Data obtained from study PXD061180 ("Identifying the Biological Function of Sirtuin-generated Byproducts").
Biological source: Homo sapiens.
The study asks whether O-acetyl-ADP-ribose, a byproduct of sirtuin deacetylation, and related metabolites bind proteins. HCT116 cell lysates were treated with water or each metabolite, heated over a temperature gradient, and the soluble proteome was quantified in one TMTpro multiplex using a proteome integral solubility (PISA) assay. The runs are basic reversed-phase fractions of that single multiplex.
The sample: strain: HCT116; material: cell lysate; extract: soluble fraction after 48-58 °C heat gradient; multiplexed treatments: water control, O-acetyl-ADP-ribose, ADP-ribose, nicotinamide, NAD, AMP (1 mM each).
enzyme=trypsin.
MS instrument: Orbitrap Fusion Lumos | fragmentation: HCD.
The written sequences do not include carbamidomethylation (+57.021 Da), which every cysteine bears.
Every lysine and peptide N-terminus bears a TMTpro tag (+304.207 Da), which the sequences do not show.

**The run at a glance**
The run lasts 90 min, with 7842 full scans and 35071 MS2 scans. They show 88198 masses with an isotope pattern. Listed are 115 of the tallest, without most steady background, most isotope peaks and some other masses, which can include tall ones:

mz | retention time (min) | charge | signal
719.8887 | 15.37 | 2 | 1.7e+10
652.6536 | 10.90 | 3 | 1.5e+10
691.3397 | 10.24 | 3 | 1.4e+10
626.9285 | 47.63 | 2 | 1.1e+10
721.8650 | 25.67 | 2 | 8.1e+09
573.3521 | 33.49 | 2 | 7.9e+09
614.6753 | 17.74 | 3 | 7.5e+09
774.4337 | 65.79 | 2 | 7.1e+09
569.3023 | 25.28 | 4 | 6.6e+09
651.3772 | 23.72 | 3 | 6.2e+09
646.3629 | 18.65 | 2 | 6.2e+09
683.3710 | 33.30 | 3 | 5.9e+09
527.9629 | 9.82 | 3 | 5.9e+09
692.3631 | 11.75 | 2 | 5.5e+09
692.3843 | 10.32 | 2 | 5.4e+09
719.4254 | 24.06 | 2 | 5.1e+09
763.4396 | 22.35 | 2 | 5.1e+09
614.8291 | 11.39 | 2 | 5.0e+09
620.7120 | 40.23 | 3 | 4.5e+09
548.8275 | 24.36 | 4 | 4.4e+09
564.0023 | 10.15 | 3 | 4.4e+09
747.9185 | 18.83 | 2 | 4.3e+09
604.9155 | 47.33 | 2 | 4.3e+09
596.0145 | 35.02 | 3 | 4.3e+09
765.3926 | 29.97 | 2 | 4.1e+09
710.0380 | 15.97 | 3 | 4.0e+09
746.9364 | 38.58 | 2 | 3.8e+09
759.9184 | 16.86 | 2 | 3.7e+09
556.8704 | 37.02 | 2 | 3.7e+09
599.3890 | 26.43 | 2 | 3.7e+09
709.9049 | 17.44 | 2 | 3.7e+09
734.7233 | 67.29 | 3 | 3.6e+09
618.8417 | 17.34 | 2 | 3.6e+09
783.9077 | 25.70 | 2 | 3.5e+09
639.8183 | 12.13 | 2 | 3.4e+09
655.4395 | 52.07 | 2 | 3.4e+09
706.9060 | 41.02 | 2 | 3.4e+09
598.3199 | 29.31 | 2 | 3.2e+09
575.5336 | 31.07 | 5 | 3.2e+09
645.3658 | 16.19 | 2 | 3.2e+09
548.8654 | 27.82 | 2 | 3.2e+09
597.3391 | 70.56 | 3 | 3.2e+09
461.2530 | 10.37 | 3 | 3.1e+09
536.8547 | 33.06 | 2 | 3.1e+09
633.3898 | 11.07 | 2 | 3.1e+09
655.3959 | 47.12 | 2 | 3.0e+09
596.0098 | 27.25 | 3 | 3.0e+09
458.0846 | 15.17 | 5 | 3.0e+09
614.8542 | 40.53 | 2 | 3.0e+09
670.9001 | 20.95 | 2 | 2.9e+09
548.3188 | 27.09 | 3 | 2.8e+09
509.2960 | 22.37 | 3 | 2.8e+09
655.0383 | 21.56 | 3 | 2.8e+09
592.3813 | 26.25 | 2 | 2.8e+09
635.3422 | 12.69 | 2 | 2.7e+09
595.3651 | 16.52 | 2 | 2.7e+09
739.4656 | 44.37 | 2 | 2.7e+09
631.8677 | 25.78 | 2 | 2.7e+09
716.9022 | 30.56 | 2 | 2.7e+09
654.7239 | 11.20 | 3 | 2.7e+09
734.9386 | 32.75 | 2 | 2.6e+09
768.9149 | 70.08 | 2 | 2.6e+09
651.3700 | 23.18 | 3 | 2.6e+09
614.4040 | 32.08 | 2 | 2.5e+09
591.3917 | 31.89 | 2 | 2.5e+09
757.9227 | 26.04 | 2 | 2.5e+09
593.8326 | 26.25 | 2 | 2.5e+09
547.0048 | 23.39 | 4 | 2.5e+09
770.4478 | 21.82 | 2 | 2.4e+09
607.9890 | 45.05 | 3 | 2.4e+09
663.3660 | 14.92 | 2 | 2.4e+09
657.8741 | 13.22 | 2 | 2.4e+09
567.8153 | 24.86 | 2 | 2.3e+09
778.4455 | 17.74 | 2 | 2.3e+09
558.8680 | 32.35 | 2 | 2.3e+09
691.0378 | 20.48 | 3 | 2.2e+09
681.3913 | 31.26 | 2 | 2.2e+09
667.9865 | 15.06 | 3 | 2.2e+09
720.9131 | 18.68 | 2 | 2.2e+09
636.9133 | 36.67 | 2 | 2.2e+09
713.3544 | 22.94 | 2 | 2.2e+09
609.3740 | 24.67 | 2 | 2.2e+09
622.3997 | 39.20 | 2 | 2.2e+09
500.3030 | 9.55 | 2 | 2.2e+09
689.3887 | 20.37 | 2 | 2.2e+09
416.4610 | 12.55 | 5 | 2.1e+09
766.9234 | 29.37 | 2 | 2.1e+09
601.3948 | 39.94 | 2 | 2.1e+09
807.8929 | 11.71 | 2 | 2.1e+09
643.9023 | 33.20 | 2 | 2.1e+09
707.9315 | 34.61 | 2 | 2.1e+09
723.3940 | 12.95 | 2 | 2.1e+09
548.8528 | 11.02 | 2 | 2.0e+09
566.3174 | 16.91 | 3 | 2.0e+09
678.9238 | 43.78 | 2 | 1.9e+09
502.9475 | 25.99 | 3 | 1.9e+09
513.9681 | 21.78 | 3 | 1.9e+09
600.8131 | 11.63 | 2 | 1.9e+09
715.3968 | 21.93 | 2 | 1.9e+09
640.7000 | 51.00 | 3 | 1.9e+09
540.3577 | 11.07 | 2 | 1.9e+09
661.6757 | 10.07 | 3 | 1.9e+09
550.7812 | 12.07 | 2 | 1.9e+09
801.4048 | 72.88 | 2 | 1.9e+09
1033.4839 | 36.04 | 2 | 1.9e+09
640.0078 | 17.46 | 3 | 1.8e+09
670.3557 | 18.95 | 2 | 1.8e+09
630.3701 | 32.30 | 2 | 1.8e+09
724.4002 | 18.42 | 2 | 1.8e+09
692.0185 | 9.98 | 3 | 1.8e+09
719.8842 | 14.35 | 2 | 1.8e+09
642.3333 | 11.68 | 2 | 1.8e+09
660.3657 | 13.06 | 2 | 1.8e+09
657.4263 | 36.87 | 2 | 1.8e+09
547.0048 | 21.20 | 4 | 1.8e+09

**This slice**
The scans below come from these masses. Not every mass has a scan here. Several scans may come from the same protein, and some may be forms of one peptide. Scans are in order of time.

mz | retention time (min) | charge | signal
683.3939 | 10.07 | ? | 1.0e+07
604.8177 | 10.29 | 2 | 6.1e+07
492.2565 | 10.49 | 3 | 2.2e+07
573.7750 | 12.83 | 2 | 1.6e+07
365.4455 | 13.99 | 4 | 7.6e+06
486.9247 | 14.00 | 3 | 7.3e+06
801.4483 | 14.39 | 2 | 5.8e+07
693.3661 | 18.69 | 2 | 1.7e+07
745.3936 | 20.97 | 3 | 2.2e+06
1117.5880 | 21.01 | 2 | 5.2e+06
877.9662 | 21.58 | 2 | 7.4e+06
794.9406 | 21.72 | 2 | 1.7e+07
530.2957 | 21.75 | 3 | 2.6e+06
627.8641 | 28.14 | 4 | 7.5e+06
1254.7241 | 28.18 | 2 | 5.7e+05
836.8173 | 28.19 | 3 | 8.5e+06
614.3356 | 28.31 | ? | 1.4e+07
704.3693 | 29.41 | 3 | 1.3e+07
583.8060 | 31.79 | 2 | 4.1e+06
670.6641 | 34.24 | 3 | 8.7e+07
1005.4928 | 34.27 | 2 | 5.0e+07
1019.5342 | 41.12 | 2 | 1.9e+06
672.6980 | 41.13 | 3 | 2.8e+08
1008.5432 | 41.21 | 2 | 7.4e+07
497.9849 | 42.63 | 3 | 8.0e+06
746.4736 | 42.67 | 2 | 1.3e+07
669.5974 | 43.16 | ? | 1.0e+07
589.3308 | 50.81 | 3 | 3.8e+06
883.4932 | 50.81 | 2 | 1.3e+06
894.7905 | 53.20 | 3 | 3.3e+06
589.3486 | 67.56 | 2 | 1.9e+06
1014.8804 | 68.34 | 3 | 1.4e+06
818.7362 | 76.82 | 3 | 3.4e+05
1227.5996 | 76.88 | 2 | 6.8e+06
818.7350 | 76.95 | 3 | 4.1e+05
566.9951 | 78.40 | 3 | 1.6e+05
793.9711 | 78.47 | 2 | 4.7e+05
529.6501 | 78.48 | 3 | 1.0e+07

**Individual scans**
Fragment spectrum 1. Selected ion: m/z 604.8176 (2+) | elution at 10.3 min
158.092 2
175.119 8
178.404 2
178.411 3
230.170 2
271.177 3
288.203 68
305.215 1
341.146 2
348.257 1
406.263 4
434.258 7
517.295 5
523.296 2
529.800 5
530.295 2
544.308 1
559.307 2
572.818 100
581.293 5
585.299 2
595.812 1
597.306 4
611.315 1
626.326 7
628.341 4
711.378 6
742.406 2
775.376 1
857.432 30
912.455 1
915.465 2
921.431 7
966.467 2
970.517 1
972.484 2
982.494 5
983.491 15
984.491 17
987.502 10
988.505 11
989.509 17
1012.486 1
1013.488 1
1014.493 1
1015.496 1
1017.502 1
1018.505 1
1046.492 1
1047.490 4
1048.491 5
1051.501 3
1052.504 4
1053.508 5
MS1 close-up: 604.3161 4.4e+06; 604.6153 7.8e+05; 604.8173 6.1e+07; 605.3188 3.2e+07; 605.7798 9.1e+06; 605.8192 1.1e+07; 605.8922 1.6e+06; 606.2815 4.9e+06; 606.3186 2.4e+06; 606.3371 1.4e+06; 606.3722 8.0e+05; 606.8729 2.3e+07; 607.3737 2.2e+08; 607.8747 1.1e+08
What each peak is:
* 175.119 = y1+ +R
* 288.203 = y2+ +L
* 628.341 = y5+ +PQD
* 775.376 = y6+ +M[Oxidation]
* 434.258 = b1+ +E
* 581.293 = b2+ +M[Oxidation]
* 921.431 = b5+ +PQD
* 158.092 = y1-NH3+
* 271.177 = y2-NH3+
* 611.315 = y5-NH3+
* 711.378 = y6-CH4SO+
* 517.295 = b2-CH4SO+
* 742.406 = b4-CH4SO+
* 857.432 = b5-CH4SO+
* 970.517 = b6-CH4SO+
* 406.263 = a1+
* 572.818 = p-CH4SO++
* 595.812 = p-H2O++
* 341.146 = PQD internal
* 305.215 = tag ion
Suggested sequence: EM[Oxidation]PQDLR
Estimated confidence: secure
From: Small glutamine-rich tetratricopeptide repeat-containing protein alpha (SGTA, O43765)

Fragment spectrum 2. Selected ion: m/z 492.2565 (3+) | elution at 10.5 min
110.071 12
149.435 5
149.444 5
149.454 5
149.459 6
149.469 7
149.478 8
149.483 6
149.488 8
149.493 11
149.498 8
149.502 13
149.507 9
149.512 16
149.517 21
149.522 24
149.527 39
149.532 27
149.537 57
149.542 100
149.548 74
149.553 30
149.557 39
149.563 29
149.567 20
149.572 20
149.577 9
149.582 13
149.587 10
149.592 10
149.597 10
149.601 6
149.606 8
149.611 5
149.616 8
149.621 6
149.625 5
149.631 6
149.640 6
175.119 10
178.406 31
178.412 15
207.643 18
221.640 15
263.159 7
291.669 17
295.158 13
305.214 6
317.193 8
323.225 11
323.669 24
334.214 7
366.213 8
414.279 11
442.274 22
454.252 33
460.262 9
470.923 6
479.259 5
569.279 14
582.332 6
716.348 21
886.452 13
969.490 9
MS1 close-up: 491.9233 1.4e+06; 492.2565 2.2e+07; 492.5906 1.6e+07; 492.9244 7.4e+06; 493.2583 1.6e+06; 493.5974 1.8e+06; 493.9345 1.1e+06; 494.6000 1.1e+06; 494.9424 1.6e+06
What each peak is:
* 175.119 = y1+ +R
* 317.193 = y3+ +AA
* 454.252 = y4+ +H
* 569.279 = y5+ +D
* 716.348 = y6+ +F
* 886.452 = y8+ +GL
* 442.274 = b1+ +H
* 221.640 = b1++
* 295.158 = b2++ +M[Oxidation]
* 323.669 = b3++ +G
* 969.490 = y9-CH4SO+
* 582.332 = b3-CH4SO+
* 414.279 = a1+
* 470.923 = p-CH4SO+++
* 110.071 = imm H
* 305.214 = tag ion
Suggested sequence: HM[Oxidation]GLFDHAAR
Estimated confidence: secure
From: Isocitrate dehydrogenase [NAD] subunit alpha, mitochondrial (IDH3A, P50213)

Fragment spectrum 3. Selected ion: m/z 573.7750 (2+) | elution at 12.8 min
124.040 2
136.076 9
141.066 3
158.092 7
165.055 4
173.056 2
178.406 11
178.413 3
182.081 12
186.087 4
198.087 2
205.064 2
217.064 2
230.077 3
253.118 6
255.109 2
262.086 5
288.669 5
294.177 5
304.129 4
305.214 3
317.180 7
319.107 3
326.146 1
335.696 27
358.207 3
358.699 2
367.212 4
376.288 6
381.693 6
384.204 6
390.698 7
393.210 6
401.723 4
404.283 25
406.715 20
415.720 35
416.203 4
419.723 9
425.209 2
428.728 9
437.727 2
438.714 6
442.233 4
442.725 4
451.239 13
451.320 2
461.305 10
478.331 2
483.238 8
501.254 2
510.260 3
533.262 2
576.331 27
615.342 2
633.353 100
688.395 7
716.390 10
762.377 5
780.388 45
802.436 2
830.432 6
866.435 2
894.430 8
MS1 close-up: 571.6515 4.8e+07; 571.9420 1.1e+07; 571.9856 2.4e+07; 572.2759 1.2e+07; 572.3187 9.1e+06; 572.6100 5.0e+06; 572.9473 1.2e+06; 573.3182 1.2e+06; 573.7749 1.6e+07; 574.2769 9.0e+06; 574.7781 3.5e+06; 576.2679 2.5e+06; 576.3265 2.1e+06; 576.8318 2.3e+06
What each peak is:
* 182.081 = y1+ +Y
* 253.118 = y2+ +A
* 404.283 = b1+ +V
* 461.305 = b2+ +G
* 576.331 = b3+ +D
* 633.353 = b4+ +G
* 780.388 = b5+ +M[Oxidation]
* 894.430 = b6+ +N
* 615.342 = b4-H2O+
* 716.390 = b5-CH4SO+
* 762.377 = b5-H2O+
* 830.432 = b6-CH4SO+
* 376.288 = a1+
* 866.435 = a6+
* 158.092 = NA-CO internal
* 173.056 = GD internal
* 186.087 = NA internal
* 205.064 = GM[Oxidation] internal
* 230.077 = GDG internal
* 262.086 = M[Oxidation]N internal
* 319.107 = GM[Oxidation]N internal
* 136.076 = imm Y
* 305.214 = tag ion
Suggested sequence: VGDGM[Oxidation]NAY
Estimated confidence: secure
From: Sorting nexin-2 (SNX2, O60749)

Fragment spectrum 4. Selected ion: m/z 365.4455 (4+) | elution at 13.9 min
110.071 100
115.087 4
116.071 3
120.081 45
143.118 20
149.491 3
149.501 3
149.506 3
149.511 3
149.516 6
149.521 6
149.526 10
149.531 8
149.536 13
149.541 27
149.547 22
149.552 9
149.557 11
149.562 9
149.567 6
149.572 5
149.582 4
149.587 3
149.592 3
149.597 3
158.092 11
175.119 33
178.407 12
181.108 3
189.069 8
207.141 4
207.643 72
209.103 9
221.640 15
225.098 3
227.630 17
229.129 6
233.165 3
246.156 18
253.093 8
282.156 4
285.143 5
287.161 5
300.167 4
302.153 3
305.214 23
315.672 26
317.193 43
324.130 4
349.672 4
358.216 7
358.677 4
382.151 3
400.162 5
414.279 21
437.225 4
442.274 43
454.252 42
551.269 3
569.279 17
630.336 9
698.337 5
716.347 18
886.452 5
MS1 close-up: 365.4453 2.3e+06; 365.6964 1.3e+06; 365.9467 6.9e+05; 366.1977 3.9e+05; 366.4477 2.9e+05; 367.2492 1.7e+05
Against scan 2, the neutral mass is about 15.99 Da lighter. The peaks in common include scan 2's b1+, b1++, y1+, y3+, y4+, y5+, y6+ and y8+. Shifted by that mass, divided by the ion's charge: that scan's b2++ to 287.161, b3++ to 315.672.
What each peak is:
* 175.119 = y1+ +R
* 246.156 = y2+ +A
* 317.193 = y3+ +A
* 454.252 = y4+ +H
* 227.630 = y4++
* 569.279 = y5+ +D
* 285.143 = y5++
* 716.347 = y6+ +F
* 358.677 = y6++
* 886.452 = y8+ +GL
* 442.274 = b1+ +H
* 221.640 = b1++
* 287.161 = b2++ +M
* 630.336 = b3+ +G
* 315.672 = b3++
* 158.092 = y1-NH3+
* 229.129 = y2-NH3+
* 300.167 = y3-NH3+
* 437.225 = y4-NH3+
* 551.269 = y5-H2O+
* 698.337 = y6-H2O+
* 349.672 = y6-H2O++
* 414.279 = a1+
* 181.108 = HA-CO internal
* 189.069 = MG internal
* 209.103 = HA internal
* 225.098 = DH-CO internal
* 253.093 = DH internal
* 302.153 = MGL internal
* 324.130 = DHA internal
* 400.162 = FDH internal
* 110.071 = imm H
* 120.081 = imm F
* 305.214 = tag ion
Suggested sequence: HMGLFDHAAR
Estimated confidence: secure
From: Isocitrate dehydrogenase [NAD] subunit alpha, mitochondrial (IDH3A, P50213)

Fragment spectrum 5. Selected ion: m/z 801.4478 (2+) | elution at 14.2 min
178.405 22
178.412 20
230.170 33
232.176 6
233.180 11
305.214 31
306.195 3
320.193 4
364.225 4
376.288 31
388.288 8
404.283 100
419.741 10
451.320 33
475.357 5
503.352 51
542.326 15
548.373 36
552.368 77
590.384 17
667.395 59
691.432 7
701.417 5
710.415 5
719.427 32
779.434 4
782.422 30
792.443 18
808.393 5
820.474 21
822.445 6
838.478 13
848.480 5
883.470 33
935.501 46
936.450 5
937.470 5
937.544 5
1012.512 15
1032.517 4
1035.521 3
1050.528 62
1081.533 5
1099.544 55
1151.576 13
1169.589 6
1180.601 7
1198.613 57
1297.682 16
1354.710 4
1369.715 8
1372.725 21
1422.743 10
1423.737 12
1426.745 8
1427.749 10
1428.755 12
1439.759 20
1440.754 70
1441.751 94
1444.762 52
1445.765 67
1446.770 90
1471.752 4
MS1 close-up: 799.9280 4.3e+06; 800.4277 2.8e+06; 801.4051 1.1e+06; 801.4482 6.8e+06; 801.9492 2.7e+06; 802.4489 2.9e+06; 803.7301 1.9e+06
What each peak is: no ion series assigned
Suggested sequence: no peptide assigned

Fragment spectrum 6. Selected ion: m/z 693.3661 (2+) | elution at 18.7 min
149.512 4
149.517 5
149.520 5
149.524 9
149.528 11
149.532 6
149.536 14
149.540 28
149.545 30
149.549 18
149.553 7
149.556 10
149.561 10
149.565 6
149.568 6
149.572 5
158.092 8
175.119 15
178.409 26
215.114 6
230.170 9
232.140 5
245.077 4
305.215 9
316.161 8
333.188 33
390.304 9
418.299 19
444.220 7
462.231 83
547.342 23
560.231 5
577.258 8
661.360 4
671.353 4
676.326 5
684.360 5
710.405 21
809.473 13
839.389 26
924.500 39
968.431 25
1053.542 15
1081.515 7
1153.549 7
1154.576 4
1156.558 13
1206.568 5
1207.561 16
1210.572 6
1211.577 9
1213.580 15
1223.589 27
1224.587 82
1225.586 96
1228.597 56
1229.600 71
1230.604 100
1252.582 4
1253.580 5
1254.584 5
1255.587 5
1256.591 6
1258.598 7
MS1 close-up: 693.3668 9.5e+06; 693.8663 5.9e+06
What each peak is:
* 175.119 = y1+ +R
* 232.140 = y2+ +G
* 333.188 = y3+ +T
* 462.231 = y4+ +E
* 577.258 = y5+ +D
* 676.326 = y6+ +V
* 839.389 = y7+ +Y
* 968.431 = y8+ +E
* 418.299 = b1+ +I
* 547.342 = b2+ +E
* 710.405 = b3+ +Y
* 809.473 = b4+ +V
* 924.500 = b5+ +D
* 1053.542 = b6+ +E
* 158.092 = y1-NH3+
* 215.114 = y2-NH3+
* 316.161 = y3-NH3+
* 444.220 = y4-H2O+
* 560.231 = y5-NH3+
* 390.304 = a1+
* 684.360 = p-H2O++
* 305.215 = tag ion
Suggested sequence: IEYVDETGR
Estimated confidence: secure
From: U4/U6.U5 tri-snRNP-associated protein 1 (SART1, O43290)

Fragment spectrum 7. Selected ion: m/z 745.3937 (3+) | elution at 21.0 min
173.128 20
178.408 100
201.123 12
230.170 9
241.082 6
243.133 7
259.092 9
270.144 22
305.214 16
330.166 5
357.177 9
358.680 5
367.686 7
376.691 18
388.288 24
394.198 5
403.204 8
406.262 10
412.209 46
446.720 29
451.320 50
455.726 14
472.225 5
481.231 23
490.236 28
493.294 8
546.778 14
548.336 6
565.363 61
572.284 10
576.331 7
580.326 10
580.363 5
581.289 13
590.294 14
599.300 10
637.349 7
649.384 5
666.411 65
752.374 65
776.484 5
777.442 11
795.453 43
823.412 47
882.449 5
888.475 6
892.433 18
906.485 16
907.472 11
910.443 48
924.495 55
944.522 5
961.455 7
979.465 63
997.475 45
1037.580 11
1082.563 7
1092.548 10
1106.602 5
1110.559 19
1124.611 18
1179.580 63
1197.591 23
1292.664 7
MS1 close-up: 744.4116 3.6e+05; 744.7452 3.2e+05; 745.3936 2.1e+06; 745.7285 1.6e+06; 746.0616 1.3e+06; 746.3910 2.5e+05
What each peak is:
* 451.320 = y1+ +K
* 565.363 = y2+ +N
* 666.411 = y3+ +T
* 795.453 = y4+ +E
* 924.495 = y5+ +E
* 1037.580 = y6+ +I
* 1124.611 = y7+ +S
* 406.262 = b1+ +T
* 493.294 = b2+ +S
* 580.326 = b3+ +S
* 637.349 = b4+ +G
* 752.374 = b5+ +D
* 823.412 = b6+ +A
* 910.443 = b7+ +S
* 997.475 = b8+ +S
* 1110.559 = b9+ +L
* 1197.591 = b10+ +S
* 548.336 = y2-NH3+
* 649.384 = y3-NH3+
* 777.442 = y4-H2O+
* 906.485 = y5-H2O+
* 907.472 = y5-NH3+
* 1106.602 = y7-H2O+
* 892.433 = b7-H2O+
* 979.465 = b8-H2O+
* 1092.548 = b9-H2O+
* 1179.580 = b10-H2O+
* 1292.664 = b11-H2O+
* 882.449 = a7+
* 1082.563 = a9+
* 173.128 = SL-CO internal
* 201.123 = SL internal
* 241.082 = EE-H2O internal
* 243.133 = IE internal
* 259.092 = EE internal
* 330.166 = SIE internal
* 305.214 = tag ion
Suggested sequence: TSSGDASSLSIEETNK
Estimated confidence: secure
From: U4/U6.U5 tri-snRNP-associated protein 1 (SART1, O43290)

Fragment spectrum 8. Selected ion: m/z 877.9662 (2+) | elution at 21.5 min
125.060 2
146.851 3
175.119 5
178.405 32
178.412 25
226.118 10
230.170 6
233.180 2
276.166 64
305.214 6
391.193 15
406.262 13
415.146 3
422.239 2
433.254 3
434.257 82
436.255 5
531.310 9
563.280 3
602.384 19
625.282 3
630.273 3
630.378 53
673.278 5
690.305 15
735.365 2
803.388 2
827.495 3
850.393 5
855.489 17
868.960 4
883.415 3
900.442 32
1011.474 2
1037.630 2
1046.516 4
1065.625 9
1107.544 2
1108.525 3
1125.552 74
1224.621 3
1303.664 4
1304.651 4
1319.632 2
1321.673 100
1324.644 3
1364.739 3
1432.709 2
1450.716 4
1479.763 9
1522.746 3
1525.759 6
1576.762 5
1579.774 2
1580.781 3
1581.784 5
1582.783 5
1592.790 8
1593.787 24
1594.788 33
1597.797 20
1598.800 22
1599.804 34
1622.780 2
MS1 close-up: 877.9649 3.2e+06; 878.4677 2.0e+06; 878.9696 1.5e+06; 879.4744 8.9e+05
What each peak is:
* 175.119 = y1+ +R
* 276.166 = y2+ +T
* 391.193 = y3+ +D
* 690.305 = y6+ +PSD
* 803.388 = y7+ +L
* 900.442 = y8+ +P
* 1125.552 = y10+ +PQ
* 563.280 = y10++
* 1224.621 = y11+ +V
* 1321.673 = y12+ +P
* 434.257 = b1+ +E
* 531.310 = b2+ +P
* 630.378 = b3+ +V
* 855.489 = b5+ +PQ
* 1065.625 = b7+ +PL
* 1364.739 = b10+ +PSD
* 1479.763 = b11+ +D
* 673.278 = y6-NH3+
* 883.415 = y8-NH3+
* 1011.474 = y9-NH3+
* 1107.544 = y10-H2O+
* 1108.525 = y10-NH3+
* 1303.664 = y12-H2O+
* 1304.651 = y12-NH3+
* 406.262 = a1+
* 602.384 = a3+
* 827.495 = a5+
* 1037.630 = a7+
* 868.960 = p-H2O++
* 226.118 = PQ internal
* 415.146 = PSDD internal
* 422.239 = PVPQ internal
* 436.255 = PQPL internal
* 625.282 = PLPSDD internal
* 305.214 = tag ion
Suggested sequence: EPVPQPLPSDDTR
Estimated confidence: secure
From: U4/U6.U5 tri-snRNP-associated protein 1 (SART1, O43290)

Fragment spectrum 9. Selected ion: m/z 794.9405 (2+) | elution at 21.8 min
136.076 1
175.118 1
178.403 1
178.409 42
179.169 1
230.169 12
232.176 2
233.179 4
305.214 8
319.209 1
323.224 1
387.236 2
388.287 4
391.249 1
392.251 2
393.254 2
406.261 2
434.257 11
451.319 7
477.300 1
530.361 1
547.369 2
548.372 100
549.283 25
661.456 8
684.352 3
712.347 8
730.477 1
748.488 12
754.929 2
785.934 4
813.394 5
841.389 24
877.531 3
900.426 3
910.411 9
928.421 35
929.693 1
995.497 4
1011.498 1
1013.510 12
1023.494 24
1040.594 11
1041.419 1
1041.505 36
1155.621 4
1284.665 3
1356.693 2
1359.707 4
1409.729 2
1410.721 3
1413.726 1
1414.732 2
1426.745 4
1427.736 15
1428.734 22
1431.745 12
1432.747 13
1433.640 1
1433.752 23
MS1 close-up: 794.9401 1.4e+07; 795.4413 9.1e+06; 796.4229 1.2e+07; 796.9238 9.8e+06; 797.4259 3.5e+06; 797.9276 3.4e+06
What each peak is:
* 451.319 = y1+ +K
* 548.372 = y2+ +P
* 661.456 = y3+ +L
* 748.488 = y4+ +S
* 877.531 = y5+ +E
* 1040.594 = y6+ +Y
* 1155.621 = y7+ +D
* 434.257 = b1+ +E
* 549.283 = b2+ +D
* 712.347 = b3+ +Y
* 841.389 = b4+ +E
* 928.421 = b5+ +S
* 1041.505 = b6+ +L
* 530.361 = y2-H2O+
* 730.477 = y4-H2O+
* 910.411 = b5-H2O+
* 1023.494 = b6-H2O+
* 406.261 = a1+
* 684.352 = a3+
* 813.394 = a4+
* 900.426 = a5+
* 1013.510 = a6+
* 785.934 = p-H2O++
* 136.076 = imm Y
* 305.214 = tag ion
Suggested sequence: EDYESLPK
Estimated confidence: secure
From: Deoxynucleoside triphosphate triphosphohydrolase SAMHD1 (SAMHD1, Q9Y3Z3)

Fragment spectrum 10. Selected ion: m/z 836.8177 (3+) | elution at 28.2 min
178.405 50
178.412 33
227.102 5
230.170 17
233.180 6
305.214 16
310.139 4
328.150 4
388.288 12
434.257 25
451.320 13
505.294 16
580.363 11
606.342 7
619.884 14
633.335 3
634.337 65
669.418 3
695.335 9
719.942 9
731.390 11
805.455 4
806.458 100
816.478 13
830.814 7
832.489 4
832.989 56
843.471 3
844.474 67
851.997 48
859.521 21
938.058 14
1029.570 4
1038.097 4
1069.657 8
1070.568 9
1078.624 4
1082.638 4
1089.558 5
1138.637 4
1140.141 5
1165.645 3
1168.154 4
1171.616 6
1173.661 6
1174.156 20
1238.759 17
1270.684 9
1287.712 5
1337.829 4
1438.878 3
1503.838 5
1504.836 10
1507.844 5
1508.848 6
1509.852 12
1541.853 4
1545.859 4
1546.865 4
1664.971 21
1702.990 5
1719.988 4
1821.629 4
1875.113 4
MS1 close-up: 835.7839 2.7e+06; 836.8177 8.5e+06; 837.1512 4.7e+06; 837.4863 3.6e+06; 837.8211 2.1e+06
What each peak is:
* 451.320 = y1+ +K
* 580.363 = y2+ +E
* 806.458 = y4+ +PE
* 1238.759 = y5+ +K
* 619.884 = y5++
* 1337.829 = y6+ +V
* 669.418 = y6++
* 1438.878 = y7+ +T
* 719.942 = y7++
* 1664.971 = y9+ +PE
* 832.989 = y9++
* 1875.113 = y11+ +PI
* 938.058 = y11++
* 1038.097 = y13++ +AE
* 434.257 = b1+ +E
* 505.294 = b2+ +A
* 634.337 = b3+ +E
* 731.390 = b4+ +P
* 844.474 = b5+ +I
* 1070.568 = b7+ +PE
* 1171.616 = b8+ +T
* 1270.684 = b9+ +V
* 1702.990 = b10+ +K
* 851.997 = b10++
* 1029.570 = b13++ +PEE
* 606.342 = a3+
* 816.478 = a5+
* 830.814 = p-H2O+++
* 227.102 = EP internal
* 310.139 = PET-H2O internal
* 328.150 = PET internal
* 859.521 = PETVK internal
* 305.214 = tag ion
Suggested sequence: EAEPIPETVKPEEK
Estimated confidence: secure
From: Mediator of RNA polymerase II transcription subunit 6 (MED6, O75586)

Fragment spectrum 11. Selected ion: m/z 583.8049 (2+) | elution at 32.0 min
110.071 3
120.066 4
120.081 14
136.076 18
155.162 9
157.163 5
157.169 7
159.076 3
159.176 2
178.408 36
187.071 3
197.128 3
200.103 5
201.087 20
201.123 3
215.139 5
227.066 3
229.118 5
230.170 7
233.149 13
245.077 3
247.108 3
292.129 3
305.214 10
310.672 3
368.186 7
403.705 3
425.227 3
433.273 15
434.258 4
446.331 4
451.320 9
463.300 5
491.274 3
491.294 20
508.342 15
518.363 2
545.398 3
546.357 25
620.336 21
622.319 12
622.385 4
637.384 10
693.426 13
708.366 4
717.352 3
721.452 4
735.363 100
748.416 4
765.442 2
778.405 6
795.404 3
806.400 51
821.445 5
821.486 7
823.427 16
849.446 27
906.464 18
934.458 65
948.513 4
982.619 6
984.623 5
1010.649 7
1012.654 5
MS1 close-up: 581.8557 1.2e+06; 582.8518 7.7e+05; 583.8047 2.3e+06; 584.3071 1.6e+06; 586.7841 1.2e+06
What each peak is:
* 120.066 = y1+ +T
* 233.149 = y2+ +I
* 491.294 = b1+ +W
* 620.336 = b2+ +E
* 735.363 = b3+ +D
* 806.400 = b4+ +A
* 934.458 = b5+ +Q
* 215.139 = y2-H2O+
* 717.352 = b3-H2O+
* 463.300 = a1+
* 778.405 = a4+
* 906.464 = a5+
* 159.076 = DA-CO internal
* 187.071 = DA internal
* 200.103 = AQ internal
* 227.066 = ED-H2O internal
* 245.077 = ED internal
* 305.214 = tag ion
Suggested sequence: WEDAQIT
Estimated confidence: secure
From: Sorting nexin-2 (SNX2, O60749)

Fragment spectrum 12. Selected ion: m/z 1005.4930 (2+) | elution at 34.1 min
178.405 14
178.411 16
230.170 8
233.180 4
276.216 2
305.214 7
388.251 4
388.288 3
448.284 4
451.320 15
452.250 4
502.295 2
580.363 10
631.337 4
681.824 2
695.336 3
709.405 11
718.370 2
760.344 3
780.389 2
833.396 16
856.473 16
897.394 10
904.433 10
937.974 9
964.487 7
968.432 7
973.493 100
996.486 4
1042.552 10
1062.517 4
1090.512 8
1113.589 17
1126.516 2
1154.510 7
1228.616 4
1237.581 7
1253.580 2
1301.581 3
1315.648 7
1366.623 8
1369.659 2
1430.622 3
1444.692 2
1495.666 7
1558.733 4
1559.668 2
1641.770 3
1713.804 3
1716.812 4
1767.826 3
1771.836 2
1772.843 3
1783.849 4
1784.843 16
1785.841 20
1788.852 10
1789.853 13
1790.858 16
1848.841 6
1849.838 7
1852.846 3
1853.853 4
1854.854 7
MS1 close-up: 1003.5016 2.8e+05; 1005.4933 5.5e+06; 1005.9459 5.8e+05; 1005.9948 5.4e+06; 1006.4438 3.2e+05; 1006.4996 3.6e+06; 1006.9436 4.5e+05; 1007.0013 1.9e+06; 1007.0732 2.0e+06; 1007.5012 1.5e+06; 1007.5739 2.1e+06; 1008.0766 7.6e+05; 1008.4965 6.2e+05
What each peak is:
* 451.320 = y1+ +K
* 580.363 = y2+ +E
* 709.405 = y3+ +E
* 856.473 = y4+ +F
* 1042.552 = y5+ +W
* 1113.589 = y6+ +A
* 1228.616 = y7+ +D
* 1315.648 = y8+ +S
* 1444.692 = y9+ +E
* 1558.733 = y10+ +N
* 452.250 = b1+ +M[Oxidation]
* 695.336 = b3+ +NE
* 897.394 = b5+ +SD
* 968.432 = b6+ +A
* 1154.510 = b7+ +W
* 1301.581 = b8+ +F
* 1430.622 = b9+ +E
* 1559.668 = b10+ +E
* 502.295 = b2-CH4SO+
* 631.337 = b3-CH4SO+
* 718.370 = b4-CH4SO+
* 833.396 = b5-CH4SO+
* 904.433 = b6-CH4SO+
* 1090.512 = b7-CH4SO+
* 1237.581 = b8-CH4SO+
* 1366.623 = b9-CH4SO+
* 1495.666 = b10-CH4SO+
* 1126.516 = a7+
* 973.493 = p-CH4SO++
* 996.486 = p-H2O++
* 305.214 = tag ion
Suggested sequence: M[Oxidation]NESDAWFEEK
Estimated confidence: secure
From: Sorting nexin-2 (SNX2, O60749)

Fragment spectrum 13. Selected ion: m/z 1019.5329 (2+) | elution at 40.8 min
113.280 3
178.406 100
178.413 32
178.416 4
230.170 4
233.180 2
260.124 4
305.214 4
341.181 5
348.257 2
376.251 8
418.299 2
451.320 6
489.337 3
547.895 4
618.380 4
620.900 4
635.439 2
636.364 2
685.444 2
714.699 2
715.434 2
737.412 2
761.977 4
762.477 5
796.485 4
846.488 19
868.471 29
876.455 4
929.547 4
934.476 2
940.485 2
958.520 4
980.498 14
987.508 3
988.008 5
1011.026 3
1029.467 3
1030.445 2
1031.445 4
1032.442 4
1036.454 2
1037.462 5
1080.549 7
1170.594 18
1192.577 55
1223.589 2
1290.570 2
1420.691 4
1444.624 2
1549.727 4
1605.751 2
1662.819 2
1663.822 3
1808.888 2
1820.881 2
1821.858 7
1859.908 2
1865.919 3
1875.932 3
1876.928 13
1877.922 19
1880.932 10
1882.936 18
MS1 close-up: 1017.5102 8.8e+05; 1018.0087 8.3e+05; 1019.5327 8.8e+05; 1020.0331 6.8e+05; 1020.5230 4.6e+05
What each peak is:
* 451.320 = y1+ +K
* 715.434 = y3+ +TY
* 958.520 = y5+ +NE
* 1192.577 = y7+ +PD[Cation:Na]
* 1420.691 = y9+ +LD
* 1549.727 = y10+ +E
* 1662.819 = y11+ +L
* 376.251 = b1+ +A
* 489.337 = b2+ +L
* 618.380 = b3+ +E
* 846.488 = b5+ +LD
* 1080.549 = b7+ +PD[Cation:Na]
* 1290.570 = y8-NH3+
* 348.257 = a1+
* 1011.026 = p-NH3++
* 305.214 = tag ion
* 1663.822 = y11+ 13C
Suggested sequence: ALELDPDNETYK with a sodium ion in place of a proton (+21.982 Da) (unlocalised)
Estimated confidence: probable
From: Small glutamine-rich tetratricopeptide repeat-containing protein alpha (SGTA, O43765)

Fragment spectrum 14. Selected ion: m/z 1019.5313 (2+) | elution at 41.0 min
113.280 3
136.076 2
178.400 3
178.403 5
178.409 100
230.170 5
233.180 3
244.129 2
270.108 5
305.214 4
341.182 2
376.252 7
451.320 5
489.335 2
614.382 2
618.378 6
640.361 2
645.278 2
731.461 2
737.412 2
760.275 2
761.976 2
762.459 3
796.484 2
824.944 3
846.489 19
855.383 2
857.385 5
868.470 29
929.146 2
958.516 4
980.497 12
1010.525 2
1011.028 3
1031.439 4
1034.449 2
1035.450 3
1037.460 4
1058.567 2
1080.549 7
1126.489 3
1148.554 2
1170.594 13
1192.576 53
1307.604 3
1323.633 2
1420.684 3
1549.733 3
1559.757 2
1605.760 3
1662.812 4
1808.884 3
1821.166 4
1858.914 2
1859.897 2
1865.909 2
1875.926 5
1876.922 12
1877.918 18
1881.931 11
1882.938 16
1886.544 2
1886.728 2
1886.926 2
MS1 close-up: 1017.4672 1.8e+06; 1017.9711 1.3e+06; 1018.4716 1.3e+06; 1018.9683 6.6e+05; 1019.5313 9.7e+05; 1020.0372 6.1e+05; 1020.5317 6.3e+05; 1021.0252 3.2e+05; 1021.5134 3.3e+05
Same precursor as scan 13 and at about the same time. Recurring here: that scan's b5+, b7+, y1+, y5+, y7+, y9+, y10+ and y11+.
What each peak is:
* 451.320 = y1+ +K
* 614.382 = y2+ +Y
* 958.516 = y5+ +NET
* 1192.576 = y7+ +PD[Cation:Na]
* 1307.604 = y8+ +D
* 1420.684 = y9+ +L
* 1549.733 = y10+ +E
* 1662.812 = y11+ +L
* 376.252 = b1+ +A
* 489.335 = b2+ +L
* 618.378 = b3+ +E
* 731.461 = b4+ +L
* 846.489 = b5+ +D
* 1080.549 = b7+ +PD[Cation:Na]
* 1323.633 = b9+ +NE
* 1010.525 = p-H2O++
* 1011.028 = p-NH3++
* 136.076 = imm Y
* 305.214 = tag ion
Suggested sequence: ALELDPDNETYK with a sodium ion in place of a proton (+21.982 Da) (unlocalised)
Estimated confidence: probable
From: Small glutamine-rich tetratricopeptide repeat-containing protein alpha (SGTA, O43765)

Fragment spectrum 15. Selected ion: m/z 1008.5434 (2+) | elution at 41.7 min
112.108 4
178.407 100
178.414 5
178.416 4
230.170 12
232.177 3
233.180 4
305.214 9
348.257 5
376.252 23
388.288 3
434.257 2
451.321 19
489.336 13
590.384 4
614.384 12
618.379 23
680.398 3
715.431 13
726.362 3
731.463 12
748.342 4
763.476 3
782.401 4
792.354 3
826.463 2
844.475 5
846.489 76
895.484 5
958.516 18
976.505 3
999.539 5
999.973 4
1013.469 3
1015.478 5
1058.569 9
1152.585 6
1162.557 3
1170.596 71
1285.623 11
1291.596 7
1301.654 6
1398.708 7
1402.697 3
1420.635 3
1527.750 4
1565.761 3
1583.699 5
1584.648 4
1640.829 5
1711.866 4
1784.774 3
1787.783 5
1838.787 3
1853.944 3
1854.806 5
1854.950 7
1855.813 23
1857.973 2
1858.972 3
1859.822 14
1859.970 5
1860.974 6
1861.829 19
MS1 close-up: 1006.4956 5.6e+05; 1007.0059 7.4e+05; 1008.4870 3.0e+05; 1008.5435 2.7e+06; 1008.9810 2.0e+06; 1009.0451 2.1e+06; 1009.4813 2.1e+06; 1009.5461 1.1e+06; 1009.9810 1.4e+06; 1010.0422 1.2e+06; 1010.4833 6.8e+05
Compared with scan 14, this peptide measures about 21.98 Da lighter. The peaks in common include that scan's b1+, b2+, b3+, b4+, b5+, y1+, y2+ and y5+. Shifted by that mass: scan 14's b7+ to 1058.569, b9+ to 1301.654, y7+ to 1170.596, y8+ to 1285.623, y9+ to 1398.708.
What each peak is:
* 451.321 = y1+ +K
* 614.384 = y2+ +Y
* 715.431 = y3+ +T
* 844.475 = y4+ +E
* 958.516 = y5+ +N
* 1170.596 = y7+ +PD
* 1285.623 = y8+ +D
* 1398.708 = y9+ +L
* 1527.750 = y10+ +E
* 1640.829 = y11+ +L
* 376.252 = b1+ +A
* 489.336 = b2+ +L
* 618.379 = b3+ +E
* 731.463 = b4+ +L
* 846.489 = b5+ +D
* 1058.569 = b7+ +PD
* 1301.654 = b9+ +NE
* 1402.697 = b10+ +T
* 1565.761 = b11+ +Y
* 826.463 = y4-H2O+
* 1152.585 = y7-H2O+
* 348.257 = a1+
* 590.384 = a3+
* 999.539 = p-H2O++
* 305.214 = tag ion
Suggested sequence: ALELDPDNETYK
Estimated confidence: secure
From: Small glutamine-rich tetratricopeptide repeat-containing protein alpha (SGTA, O43765)

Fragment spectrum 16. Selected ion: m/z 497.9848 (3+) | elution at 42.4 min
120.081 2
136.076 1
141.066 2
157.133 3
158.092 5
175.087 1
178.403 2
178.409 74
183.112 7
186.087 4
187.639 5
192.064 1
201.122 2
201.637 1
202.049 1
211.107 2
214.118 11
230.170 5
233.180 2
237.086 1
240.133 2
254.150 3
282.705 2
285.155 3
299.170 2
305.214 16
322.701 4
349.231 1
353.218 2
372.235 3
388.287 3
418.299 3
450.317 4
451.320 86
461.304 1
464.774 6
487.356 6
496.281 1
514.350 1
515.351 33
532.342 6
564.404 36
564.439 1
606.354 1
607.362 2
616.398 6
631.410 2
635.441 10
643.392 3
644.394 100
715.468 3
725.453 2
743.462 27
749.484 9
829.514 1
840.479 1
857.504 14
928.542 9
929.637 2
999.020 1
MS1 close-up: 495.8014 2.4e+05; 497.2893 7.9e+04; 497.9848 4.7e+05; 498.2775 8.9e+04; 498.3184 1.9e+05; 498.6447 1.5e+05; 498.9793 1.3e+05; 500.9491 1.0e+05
What each peak is:
* 451.320 = y1+ +K
* 564.404 = y2+ +I
* 282.705 = y2++
* 635.441 = y3+ +A
* 749.484 = y4+ +N
* 515.351 = b2+ +PL
* 644.394 = b3+ +E
* 743.462 = b4+ +V
* 857.504 = b5+ +N
* 928.542 = b6+ +A
* 725.453 = b4-H2O+
* 840.479 = b5-NH3+
* 487.356 = a2+
* 616.398 = a3+
* 715.468 = a4+
* 829.514 = a5+
* 158.092 = NA-CO internal
* 186.087 = NA internal
* 214.118 = VN internal
* 285.155 = VNA internal
* 299.170 = NAI internal
* 305.214 = tag ion
Suggested sequence: PLEVNAIK
Estimated confidence: secure
From: U4/U6.U5 tri-snRNP-associated protein 1 (SART1, O43290)

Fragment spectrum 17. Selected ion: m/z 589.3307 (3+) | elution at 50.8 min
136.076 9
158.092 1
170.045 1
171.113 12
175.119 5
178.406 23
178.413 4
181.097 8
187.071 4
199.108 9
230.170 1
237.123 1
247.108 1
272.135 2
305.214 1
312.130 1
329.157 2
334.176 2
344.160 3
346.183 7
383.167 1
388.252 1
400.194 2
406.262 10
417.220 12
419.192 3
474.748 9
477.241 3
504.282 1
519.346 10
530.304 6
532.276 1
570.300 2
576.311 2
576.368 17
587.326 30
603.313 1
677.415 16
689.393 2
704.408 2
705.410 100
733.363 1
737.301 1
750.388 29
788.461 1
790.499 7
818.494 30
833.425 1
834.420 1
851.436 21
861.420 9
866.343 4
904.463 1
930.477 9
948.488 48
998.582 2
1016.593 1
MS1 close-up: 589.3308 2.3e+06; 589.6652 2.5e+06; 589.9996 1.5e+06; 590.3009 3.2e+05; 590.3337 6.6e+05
What each peak is:
* 175.119 = y1+ +R
* 346.183 = y3+ +GN
* 417.220 = y4+ +A
* 530.304 = y5+ +L
* 587.326 = y6+ +G
* 750.388 = y7+ +Y
* 851.436 = y8+ +T
* 948.488 = y9+ +P
* 474.748 = y9++
* 406.262 = b1+ +T
* 519.346 = b2+ +L
* 576.368 = b3+ +G
* 705.410 = b4+ +E
* 818.494 = b5+ +I
* 1016.593 = b7+ +PT
* 158.092 = y1-NH3+
* 272.135 = y2-NH3+
* 329.157 = y3-NH3+
* 400.194 = y4-NH3+
* 570.300 = y6-NH3+
* 733.363 = y7-NH3+
* 833.425 = y8-H2O+
* 930.477 = y9-H2O+
* 998.582 = b7-H2O+
* 677.415 = a4+
* 790.499 = a5+
* 171.113 = LG internal
* 181.097 = PT-H2O internal
* 187.071 = GE internal
* 199.108 = PT internal
* 334.176 = YGL internal
* 419.192 = PTYG internal
* 532.276 = PTYGL internal
* 603.313 = PTYGLA internal
* 136.076 = imm Y
* 305.214 = tag ion
Suggested sequence: TLGEIPTYGLAGNR
Estimated confidence: secure
From: U4/U6.U5 tri-snRNP-associated protein 1 (SART1, O43290)

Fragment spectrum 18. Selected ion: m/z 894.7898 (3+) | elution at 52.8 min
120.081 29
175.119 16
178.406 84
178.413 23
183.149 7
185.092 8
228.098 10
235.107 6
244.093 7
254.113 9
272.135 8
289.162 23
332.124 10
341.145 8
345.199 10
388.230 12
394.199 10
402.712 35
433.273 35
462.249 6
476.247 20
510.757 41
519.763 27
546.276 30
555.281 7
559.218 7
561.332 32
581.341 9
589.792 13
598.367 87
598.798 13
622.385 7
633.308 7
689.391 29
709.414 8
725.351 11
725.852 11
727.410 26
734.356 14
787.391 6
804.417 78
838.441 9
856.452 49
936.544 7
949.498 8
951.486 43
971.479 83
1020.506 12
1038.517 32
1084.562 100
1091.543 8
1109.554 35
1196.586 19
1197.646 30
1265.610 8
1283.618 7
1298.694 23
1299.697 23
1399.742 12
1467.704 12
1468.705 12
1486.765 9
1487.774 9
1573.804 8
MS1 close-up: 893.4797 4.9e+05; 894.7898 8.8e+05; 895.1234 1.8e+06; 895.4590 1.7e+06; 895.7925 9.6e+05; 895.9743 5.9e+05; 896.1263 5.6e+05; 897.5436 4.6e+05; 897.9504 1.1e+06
What each peak is:
* 175.119 = y1+ +R
* 289.162 = y2+ +N
* 388.230 = y3+ +V
* 598.367 = y5+ +PI
* 727.410 = y6+ +E
* 856.452 = y7+ +E
* 971.479 = y8+ +D
* 1084.562 = y9+ +L
* 1197.646 = y10+ +I
* 1298.694 = y11+ +T
* 1399.742 = y12+ +T
* 1486.765 = y13+ +S
* 1573.804 = y14+ +S
* 433.273 = b1+ +Q
* 561.332 = b2+ +Q
* 689.391 = b3+ +Q
* 804.417 = b4+ +D
* 951.486 = b5+ +F
* 1038.517 = b6+ +S
* 1109.554 = b7+ +A
* 1196.586 = b8+ +S
* 1283.618 = b9+ +S
* 272.135 = y2-NH3+
* 581.341 = y5-NH3+
* 838.441 = y7-H2O+
* 787.391 = b4-NH3+
* 1020.506 = b6-H2O+
* 1091.543 = b7-H2O+
* 1265.610 = b9-H2O+
* 1467.704 = b11-H2O+
* 235.107 = FS internal
* 244.093 = QD internal
* 120.081 = imm F
* 1299.697 = y11+ 13C
* 1468.705 = b11-H2O+ 13C
* 1487.774 = y13+ 13C
Suggested sequence: QQQDFSASSTTILDEEPIVNR
Estimated confidence: secure
From: U4/U6.U5 tri-snRNP-associated protein 1 (SART1, O43290)

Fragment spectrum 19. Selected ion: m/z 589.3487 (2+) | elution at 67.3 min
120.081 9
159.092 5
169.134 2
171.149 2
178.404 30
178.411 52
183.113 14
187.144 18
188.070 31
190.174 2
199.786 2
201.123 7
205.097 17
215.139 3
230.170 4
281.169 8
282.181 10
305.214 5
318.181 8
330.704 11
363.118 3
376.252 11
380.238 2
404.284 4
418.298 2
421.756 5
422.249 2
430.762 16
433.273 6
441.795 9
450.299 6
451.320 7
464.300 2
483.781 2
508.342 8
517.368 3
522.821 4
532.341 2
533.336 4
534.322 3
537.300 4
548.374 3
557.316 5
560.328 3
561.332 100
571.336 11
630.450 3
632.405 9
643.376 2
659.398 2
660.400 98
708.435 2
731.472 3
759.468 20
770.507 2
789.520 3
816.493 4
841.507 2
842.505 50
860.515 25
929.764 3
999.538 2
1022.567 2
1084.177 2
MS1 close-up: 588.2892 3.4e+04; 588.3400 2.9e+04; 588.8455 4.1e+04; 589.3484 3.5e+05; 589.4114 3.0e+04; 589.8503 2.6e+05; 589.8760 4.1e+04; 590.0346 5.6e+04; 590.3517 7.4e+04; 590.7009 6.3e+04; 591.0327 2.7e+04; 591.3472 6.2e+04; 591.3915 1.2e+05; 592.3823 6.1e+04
What each peak is:
* 205.097 = y1+ +W
* 318.181 = y2+ +I
* 376.252 = b1+ +A
* 433.273 = b2+ +G
* 561.332 = b3+ +Q
* 660.400 = b4+ +V
* 759.468 = b5+ +V
* 860.515 = b6+ +T
* 643.376 = b4-NH3+
* 842.505 = b6-H2O+
* 533.336 = a3+
* 632.405 = a4+
* 731.472 = a5+
* 183.113 = VT-H2O internal
* 187.144 = TI-CO internal
* 201.123 = VT internal
* 215.139 = TI internal
* 159.092 = imm W
* 305.214 = tag ion
Suggested sequence: AGQVVTIW
Estimated confidence: secure
From: Prelamin-A/C (LMNA, P02545)

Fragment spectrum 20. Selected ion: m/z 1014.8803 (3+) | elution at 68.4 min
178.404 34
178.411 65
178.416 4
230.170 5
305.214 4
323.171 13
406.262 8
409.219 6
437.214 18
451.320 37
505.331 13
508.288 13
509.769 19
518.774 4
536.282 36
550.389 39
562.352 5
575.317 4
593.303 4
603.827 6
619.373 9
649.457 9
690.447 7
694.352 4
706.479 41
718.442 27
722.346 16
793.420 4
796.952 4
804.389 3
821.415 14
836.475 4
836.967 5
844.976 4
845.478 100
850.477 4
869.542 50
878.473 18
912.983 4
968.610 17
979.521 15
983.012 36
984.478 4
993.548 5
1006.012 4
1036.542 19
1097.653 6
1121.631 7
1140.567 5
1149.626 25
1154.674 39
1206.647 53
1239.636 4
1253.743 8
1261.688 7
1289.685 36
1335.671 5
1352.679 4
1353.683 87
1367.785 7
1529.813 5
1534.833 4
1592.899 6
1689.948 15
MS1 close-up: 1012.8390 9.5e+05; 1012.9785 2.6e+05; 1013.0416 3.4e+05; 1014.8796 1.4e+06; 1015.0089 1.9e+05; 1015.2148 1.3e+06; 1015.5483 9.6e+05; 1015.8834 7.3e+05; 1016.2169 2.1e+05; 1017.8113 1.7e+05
What each peak is: no ion series assigned
Suggested sequence: not identified

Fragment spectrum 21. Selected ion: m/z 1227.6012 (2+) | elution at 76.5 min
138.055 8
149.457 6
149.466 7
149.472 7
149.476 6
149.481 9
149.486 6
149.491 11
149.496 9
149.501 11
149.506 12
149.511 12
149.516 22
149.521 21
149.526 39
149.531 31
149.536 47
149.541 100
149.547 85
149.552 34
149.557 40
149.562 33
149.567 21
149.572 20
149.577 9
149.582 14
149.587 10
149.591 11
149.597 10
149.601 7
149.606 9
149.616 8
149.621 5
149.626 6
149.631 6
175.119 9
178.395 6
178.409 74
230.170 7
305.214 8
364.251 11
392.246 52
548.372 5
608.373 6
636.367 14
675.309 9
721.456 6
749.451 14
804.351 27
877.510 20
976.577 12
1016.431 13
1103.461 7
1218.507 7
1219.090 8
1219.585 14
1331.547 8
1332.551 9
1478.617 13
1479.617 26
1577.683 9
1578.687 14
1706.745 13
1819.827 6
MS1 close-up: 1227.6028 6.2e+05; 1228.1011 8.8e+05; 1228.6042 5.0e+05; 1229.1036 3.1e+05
What each peak is:
* 175.119 = y1+ +R
* 675.309 = y5+
* 804.351 = y6+ +E
* 1016.431 = y8+ +PD
* 1103.461 = y9+ +S
* 1331.547 = y11+ +NN
* 1478.617 = y12+ +F
* 1577.683 = y13+ +V
* 392.246 = b1+ +S
* 636.367 = b3+ +PF
* 749.451 = b4+ +L
* 877.510 = b5+ +Q
* 976.577 = b6+ +V
* 364.251 = a1+
* 608.373 = a3+
* 721.456 = a4+
* 1219.090 = p-NH3++
* 305.214 = tag ion
* 1219.585 = p-NH3++ 13C
* 1332.551 = y11+ 13C
* 1578.687 = y13+ 13C
Suggested sequence: SPFLQVFNNSPDESSYYR
Estimated confidence: secure
From: Protein transport protein Sec23B (SEC23B, Q15437)

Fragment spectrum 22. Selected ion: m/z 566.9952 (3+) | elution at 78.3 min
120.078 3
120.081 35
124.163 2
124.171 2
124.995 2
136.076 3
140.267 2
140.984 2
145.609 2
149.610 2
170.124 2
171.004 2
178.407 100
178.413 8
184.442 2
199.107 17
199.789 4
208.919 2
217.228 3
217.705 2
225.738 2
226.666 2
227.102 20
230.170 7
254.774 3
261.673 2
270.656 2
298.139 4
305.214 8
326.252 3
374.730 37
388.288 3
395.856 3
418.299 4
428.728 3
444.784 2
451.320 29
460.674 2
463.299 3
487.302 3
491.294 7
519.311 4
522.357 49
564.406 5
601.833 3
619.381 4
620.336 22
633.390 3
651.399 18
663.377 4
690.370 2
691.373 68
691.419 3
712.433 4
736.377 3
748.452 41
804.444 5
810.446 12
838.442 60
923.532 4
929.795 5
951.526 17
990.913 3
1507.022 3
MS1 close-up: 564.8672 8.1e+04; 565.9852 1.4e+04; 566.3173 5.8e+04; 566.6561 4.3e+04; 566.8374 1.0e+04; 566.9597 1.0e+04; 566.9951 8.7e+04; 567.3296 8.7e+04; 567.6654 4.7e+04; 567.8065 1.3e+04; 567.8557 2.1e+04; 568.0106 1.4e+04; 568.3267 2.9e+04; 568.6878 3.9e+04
What each peak is:
* 451.320 = y1+ +K
* 522.357 = y2+ +A
* 651.399 = y3+ +E
* 748.452 = y4+ +P
* 374.730 = y4++
* 491.294 = b1+ +W
* 620.336 = b2+ +E
* 691.373 = b3+ +A
* 838.442 = b4+ +F
* 951.526 = b5+ +L
* 633.390 = y3-H2O+
* 463.299 = a1+
* 663.377 = a3+
* 810.446 = a4+
* 923.532 = a5+
* 199.107 = PE-CO internal
* 227.102 = PE internal
* 298.139 = PEA internal
* 120.081 = imm F
* 305.214 = tag ion
Suggested sequence: WEAFLPEAK
Estimated confidence: secure
From: Sorting nexin-2 (SNX2, O60749) (or a close relative)

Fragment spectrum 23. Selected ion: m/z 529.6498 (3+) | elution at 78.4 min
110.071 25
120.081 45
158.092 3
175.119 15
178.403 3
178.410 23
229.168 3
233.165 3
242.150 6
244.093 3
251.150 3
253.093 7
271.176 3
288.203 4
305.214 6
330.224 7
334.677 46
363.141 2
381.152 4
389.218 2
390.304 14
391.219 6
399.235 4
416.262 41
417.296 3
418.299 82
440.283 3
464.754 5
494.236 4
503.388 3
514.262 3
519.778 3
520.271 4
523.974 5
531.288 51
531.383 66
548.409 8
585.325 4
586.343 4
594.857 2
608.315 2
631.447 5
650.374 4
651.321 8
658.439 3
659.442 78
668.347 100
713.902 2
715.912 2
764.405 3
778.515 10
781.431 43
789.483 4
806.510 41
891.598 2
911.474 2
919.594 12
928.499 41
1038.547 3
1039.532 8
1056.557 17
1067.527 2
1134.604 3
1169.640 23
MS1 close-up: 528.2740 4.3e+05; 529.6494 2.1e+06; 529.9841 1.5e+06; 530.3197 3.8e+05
What each peak is:
* 175.119 = y1+ +R
* 288.203 = y2+ +L
* 416.262 = y3+ +Q
* 531.288 = y4+ +D
* 668.347 = y5+ +H
* 334.677 = y5++
* 781.431 = y6+ +L
* 391.219 = y6++
* 928.499 = y7+ +F
* 464.754 = y7++
* 1056.557 = y8+ +Q
* 1169.640 = y9+ +I
* 585.325 = y9++
* 418.299 = b1+ +I
* 531.383 = b2+ +I
* 659.442 = b3+ +Q
* 806.510 = b4+ +F
* 919.594 = b5+ +L
* 586.343 = b7++ +HD
* 650.374 = b8++ +Q
* 158.092 = y1-NH3+
* 271.176 = y2-NH3+
* 399.235 = y3-NH3+
* 514.262 = y4-NH3+
* 651.321 = y5-NH3+
* 764.405 = y6-NH3+
* 911.474 = y7-NH3+
* 1038.547 = y8-H2O+
* 1039.532 = y8-NH3+
* 519.778 = y8-H2O++
* 520.271 = y8-NH3++
* 789.483 = b4-NH3+
* 390.304 = a1+
* 503.388 = a2+
* 631.447 = a3+
* 778.515 = a4+
* 891.598 = a5+
* 523.974 = p-NH3+++
* 242.150 = IQ internal
* 244.093 = DQ internal
* 251.150 = LH internal
* 253.093 = HD internal
* 381.152 = HDQ internal
* 389.218 = IQF internal
* 494.236 = LHDQ internal
* 110.071 = imm H
* 120.081 = imm F
* 305.214 = tag ion
Suggested sequence: IIQFLHDQLR
Estimated confidence: secure
From: Small glutamine-rich tetratricopeptide repeat-containing protein alpha (SGTA, O43765)

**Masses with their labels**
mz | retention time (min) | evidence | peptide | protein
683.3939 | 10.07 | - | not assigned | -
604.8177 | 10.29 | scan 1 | EM[Oxidation]PQDLR | SGTA
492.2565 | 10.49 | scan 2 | HM[Oxidation]GLFDHAAR | IDH3A
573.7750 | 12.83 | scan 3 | VGDGM[Oxidation]NAY | SNX2
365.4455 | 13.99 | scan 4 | HMGLFDHAAR | IDH3A
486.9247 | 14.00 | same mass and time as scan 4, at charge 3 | HMGLFDHAAR | IDH3A
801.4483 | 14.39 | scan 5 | not assigned | -
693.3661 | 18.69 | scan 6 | IEYVDETGR | SART1
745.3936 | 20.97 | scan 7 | TSSGDASSLSIEETNK | SART1
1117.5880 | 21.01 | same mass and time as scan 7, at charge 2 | TSSGDASSLSIEETNK | SART1
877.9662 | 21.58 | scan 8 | EPVPQPLPSDDTR | SART1
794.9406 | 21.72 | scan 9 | EDYESLPK | SAMHD1
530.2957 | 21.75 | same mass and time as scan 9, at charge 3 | EDYESLPK | SAMHD1
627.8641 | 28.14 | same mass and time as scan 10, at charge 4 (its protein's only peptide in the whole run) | EAEPIPETVKPEEK | MED6 (rests on one peptide)
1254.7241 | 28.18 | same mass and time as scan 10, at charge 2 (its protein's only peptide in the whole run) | EAEPIPETVKPEEK | MED6 (rests on one peptide)
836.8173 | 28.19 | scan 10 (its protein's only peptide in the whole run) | EAEPIPETVKPEEK | MED6 (rests on one peptide)
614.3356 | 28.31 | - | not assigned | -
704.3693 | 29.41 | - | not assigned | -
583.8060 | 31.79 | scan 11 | WEDAQIT | SNX2
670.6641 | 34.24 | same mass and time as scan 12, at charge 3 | M[Oxidation]NESDAWFEEK | SNX2
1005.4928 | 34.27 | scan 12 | M[Oxidation]NESDAWFEEK | SNX2
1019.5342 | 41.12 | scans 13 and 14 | ALELDPDNETYK, carrying a sodium ion in place of a proton (+21.982 Da) at an undetermined site | SGTA
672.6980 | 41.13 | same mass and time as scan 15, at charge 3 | ALELDPDNETYK | SGTA
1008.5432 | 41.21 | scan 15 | ALELDPDNETYK | SGTA
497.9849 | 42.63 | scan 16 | PLEVNAIK | SART1
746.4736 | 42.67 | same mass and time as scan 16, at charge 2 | PLEVNAIK | SART1
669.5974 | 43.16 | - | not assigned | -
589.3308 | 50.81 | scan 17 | TLGEIPTYGLAGNR | SART1
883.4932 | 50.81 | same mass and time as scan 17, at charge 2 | TLGEIPTYGLAGNR | SART1
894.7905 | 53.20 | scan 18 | QQQDFSASSTTILDEEPIVNR | SART1
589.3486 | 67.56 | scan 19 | AGQVVTIW | LMNA
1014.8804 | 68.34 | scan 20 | not assigned | -
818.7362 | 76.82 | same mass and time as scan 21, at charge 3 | SPFLQVFNNSPDESSYYR | SEC23B
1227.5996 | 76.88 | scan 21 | SPFLQVFNNSPDESSYYR | SEC23B
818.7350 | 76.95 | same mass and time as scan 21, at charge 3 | SPFLQVFNNSPDESSYYR | SEC23B
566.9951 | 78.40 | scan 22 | WEAFLPEAK | SNX2 (or a close relative)
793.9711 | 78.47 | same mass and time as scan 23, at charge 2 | IIQFLHDQLR | SGTA
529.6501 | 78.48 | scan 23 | IIQFLHDQLR | SGTA

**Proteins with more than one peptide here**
- Scans 1, 13, 14, 15 and 23: 3 peptides of Small glutamine-rich tetratricopeptide repeat-containing protein alpha (SGTA, O43765). These scans cover residues 11-20, 70-76 and 185-196 of its 313 residues.
- Scans 3, 11, 12 and 22: 4 peptides of Sorting nexin-2 (SNX2, O60749). These scans cover residues 152-159, 299-309, 417-423 and 508-516 of its 519 residues. 1 of the peptides could also come from a close relative.
- Scans 6, 7, 8, 16, 17 and 18: 6 peptides of U4/U6.U5 tri-snRNP-associated protein 1 (SART1, O43290). These scans cover residues 110-125, 134-141, 455-467, 562-575, 616-636 and 710-718 of its 800 residues.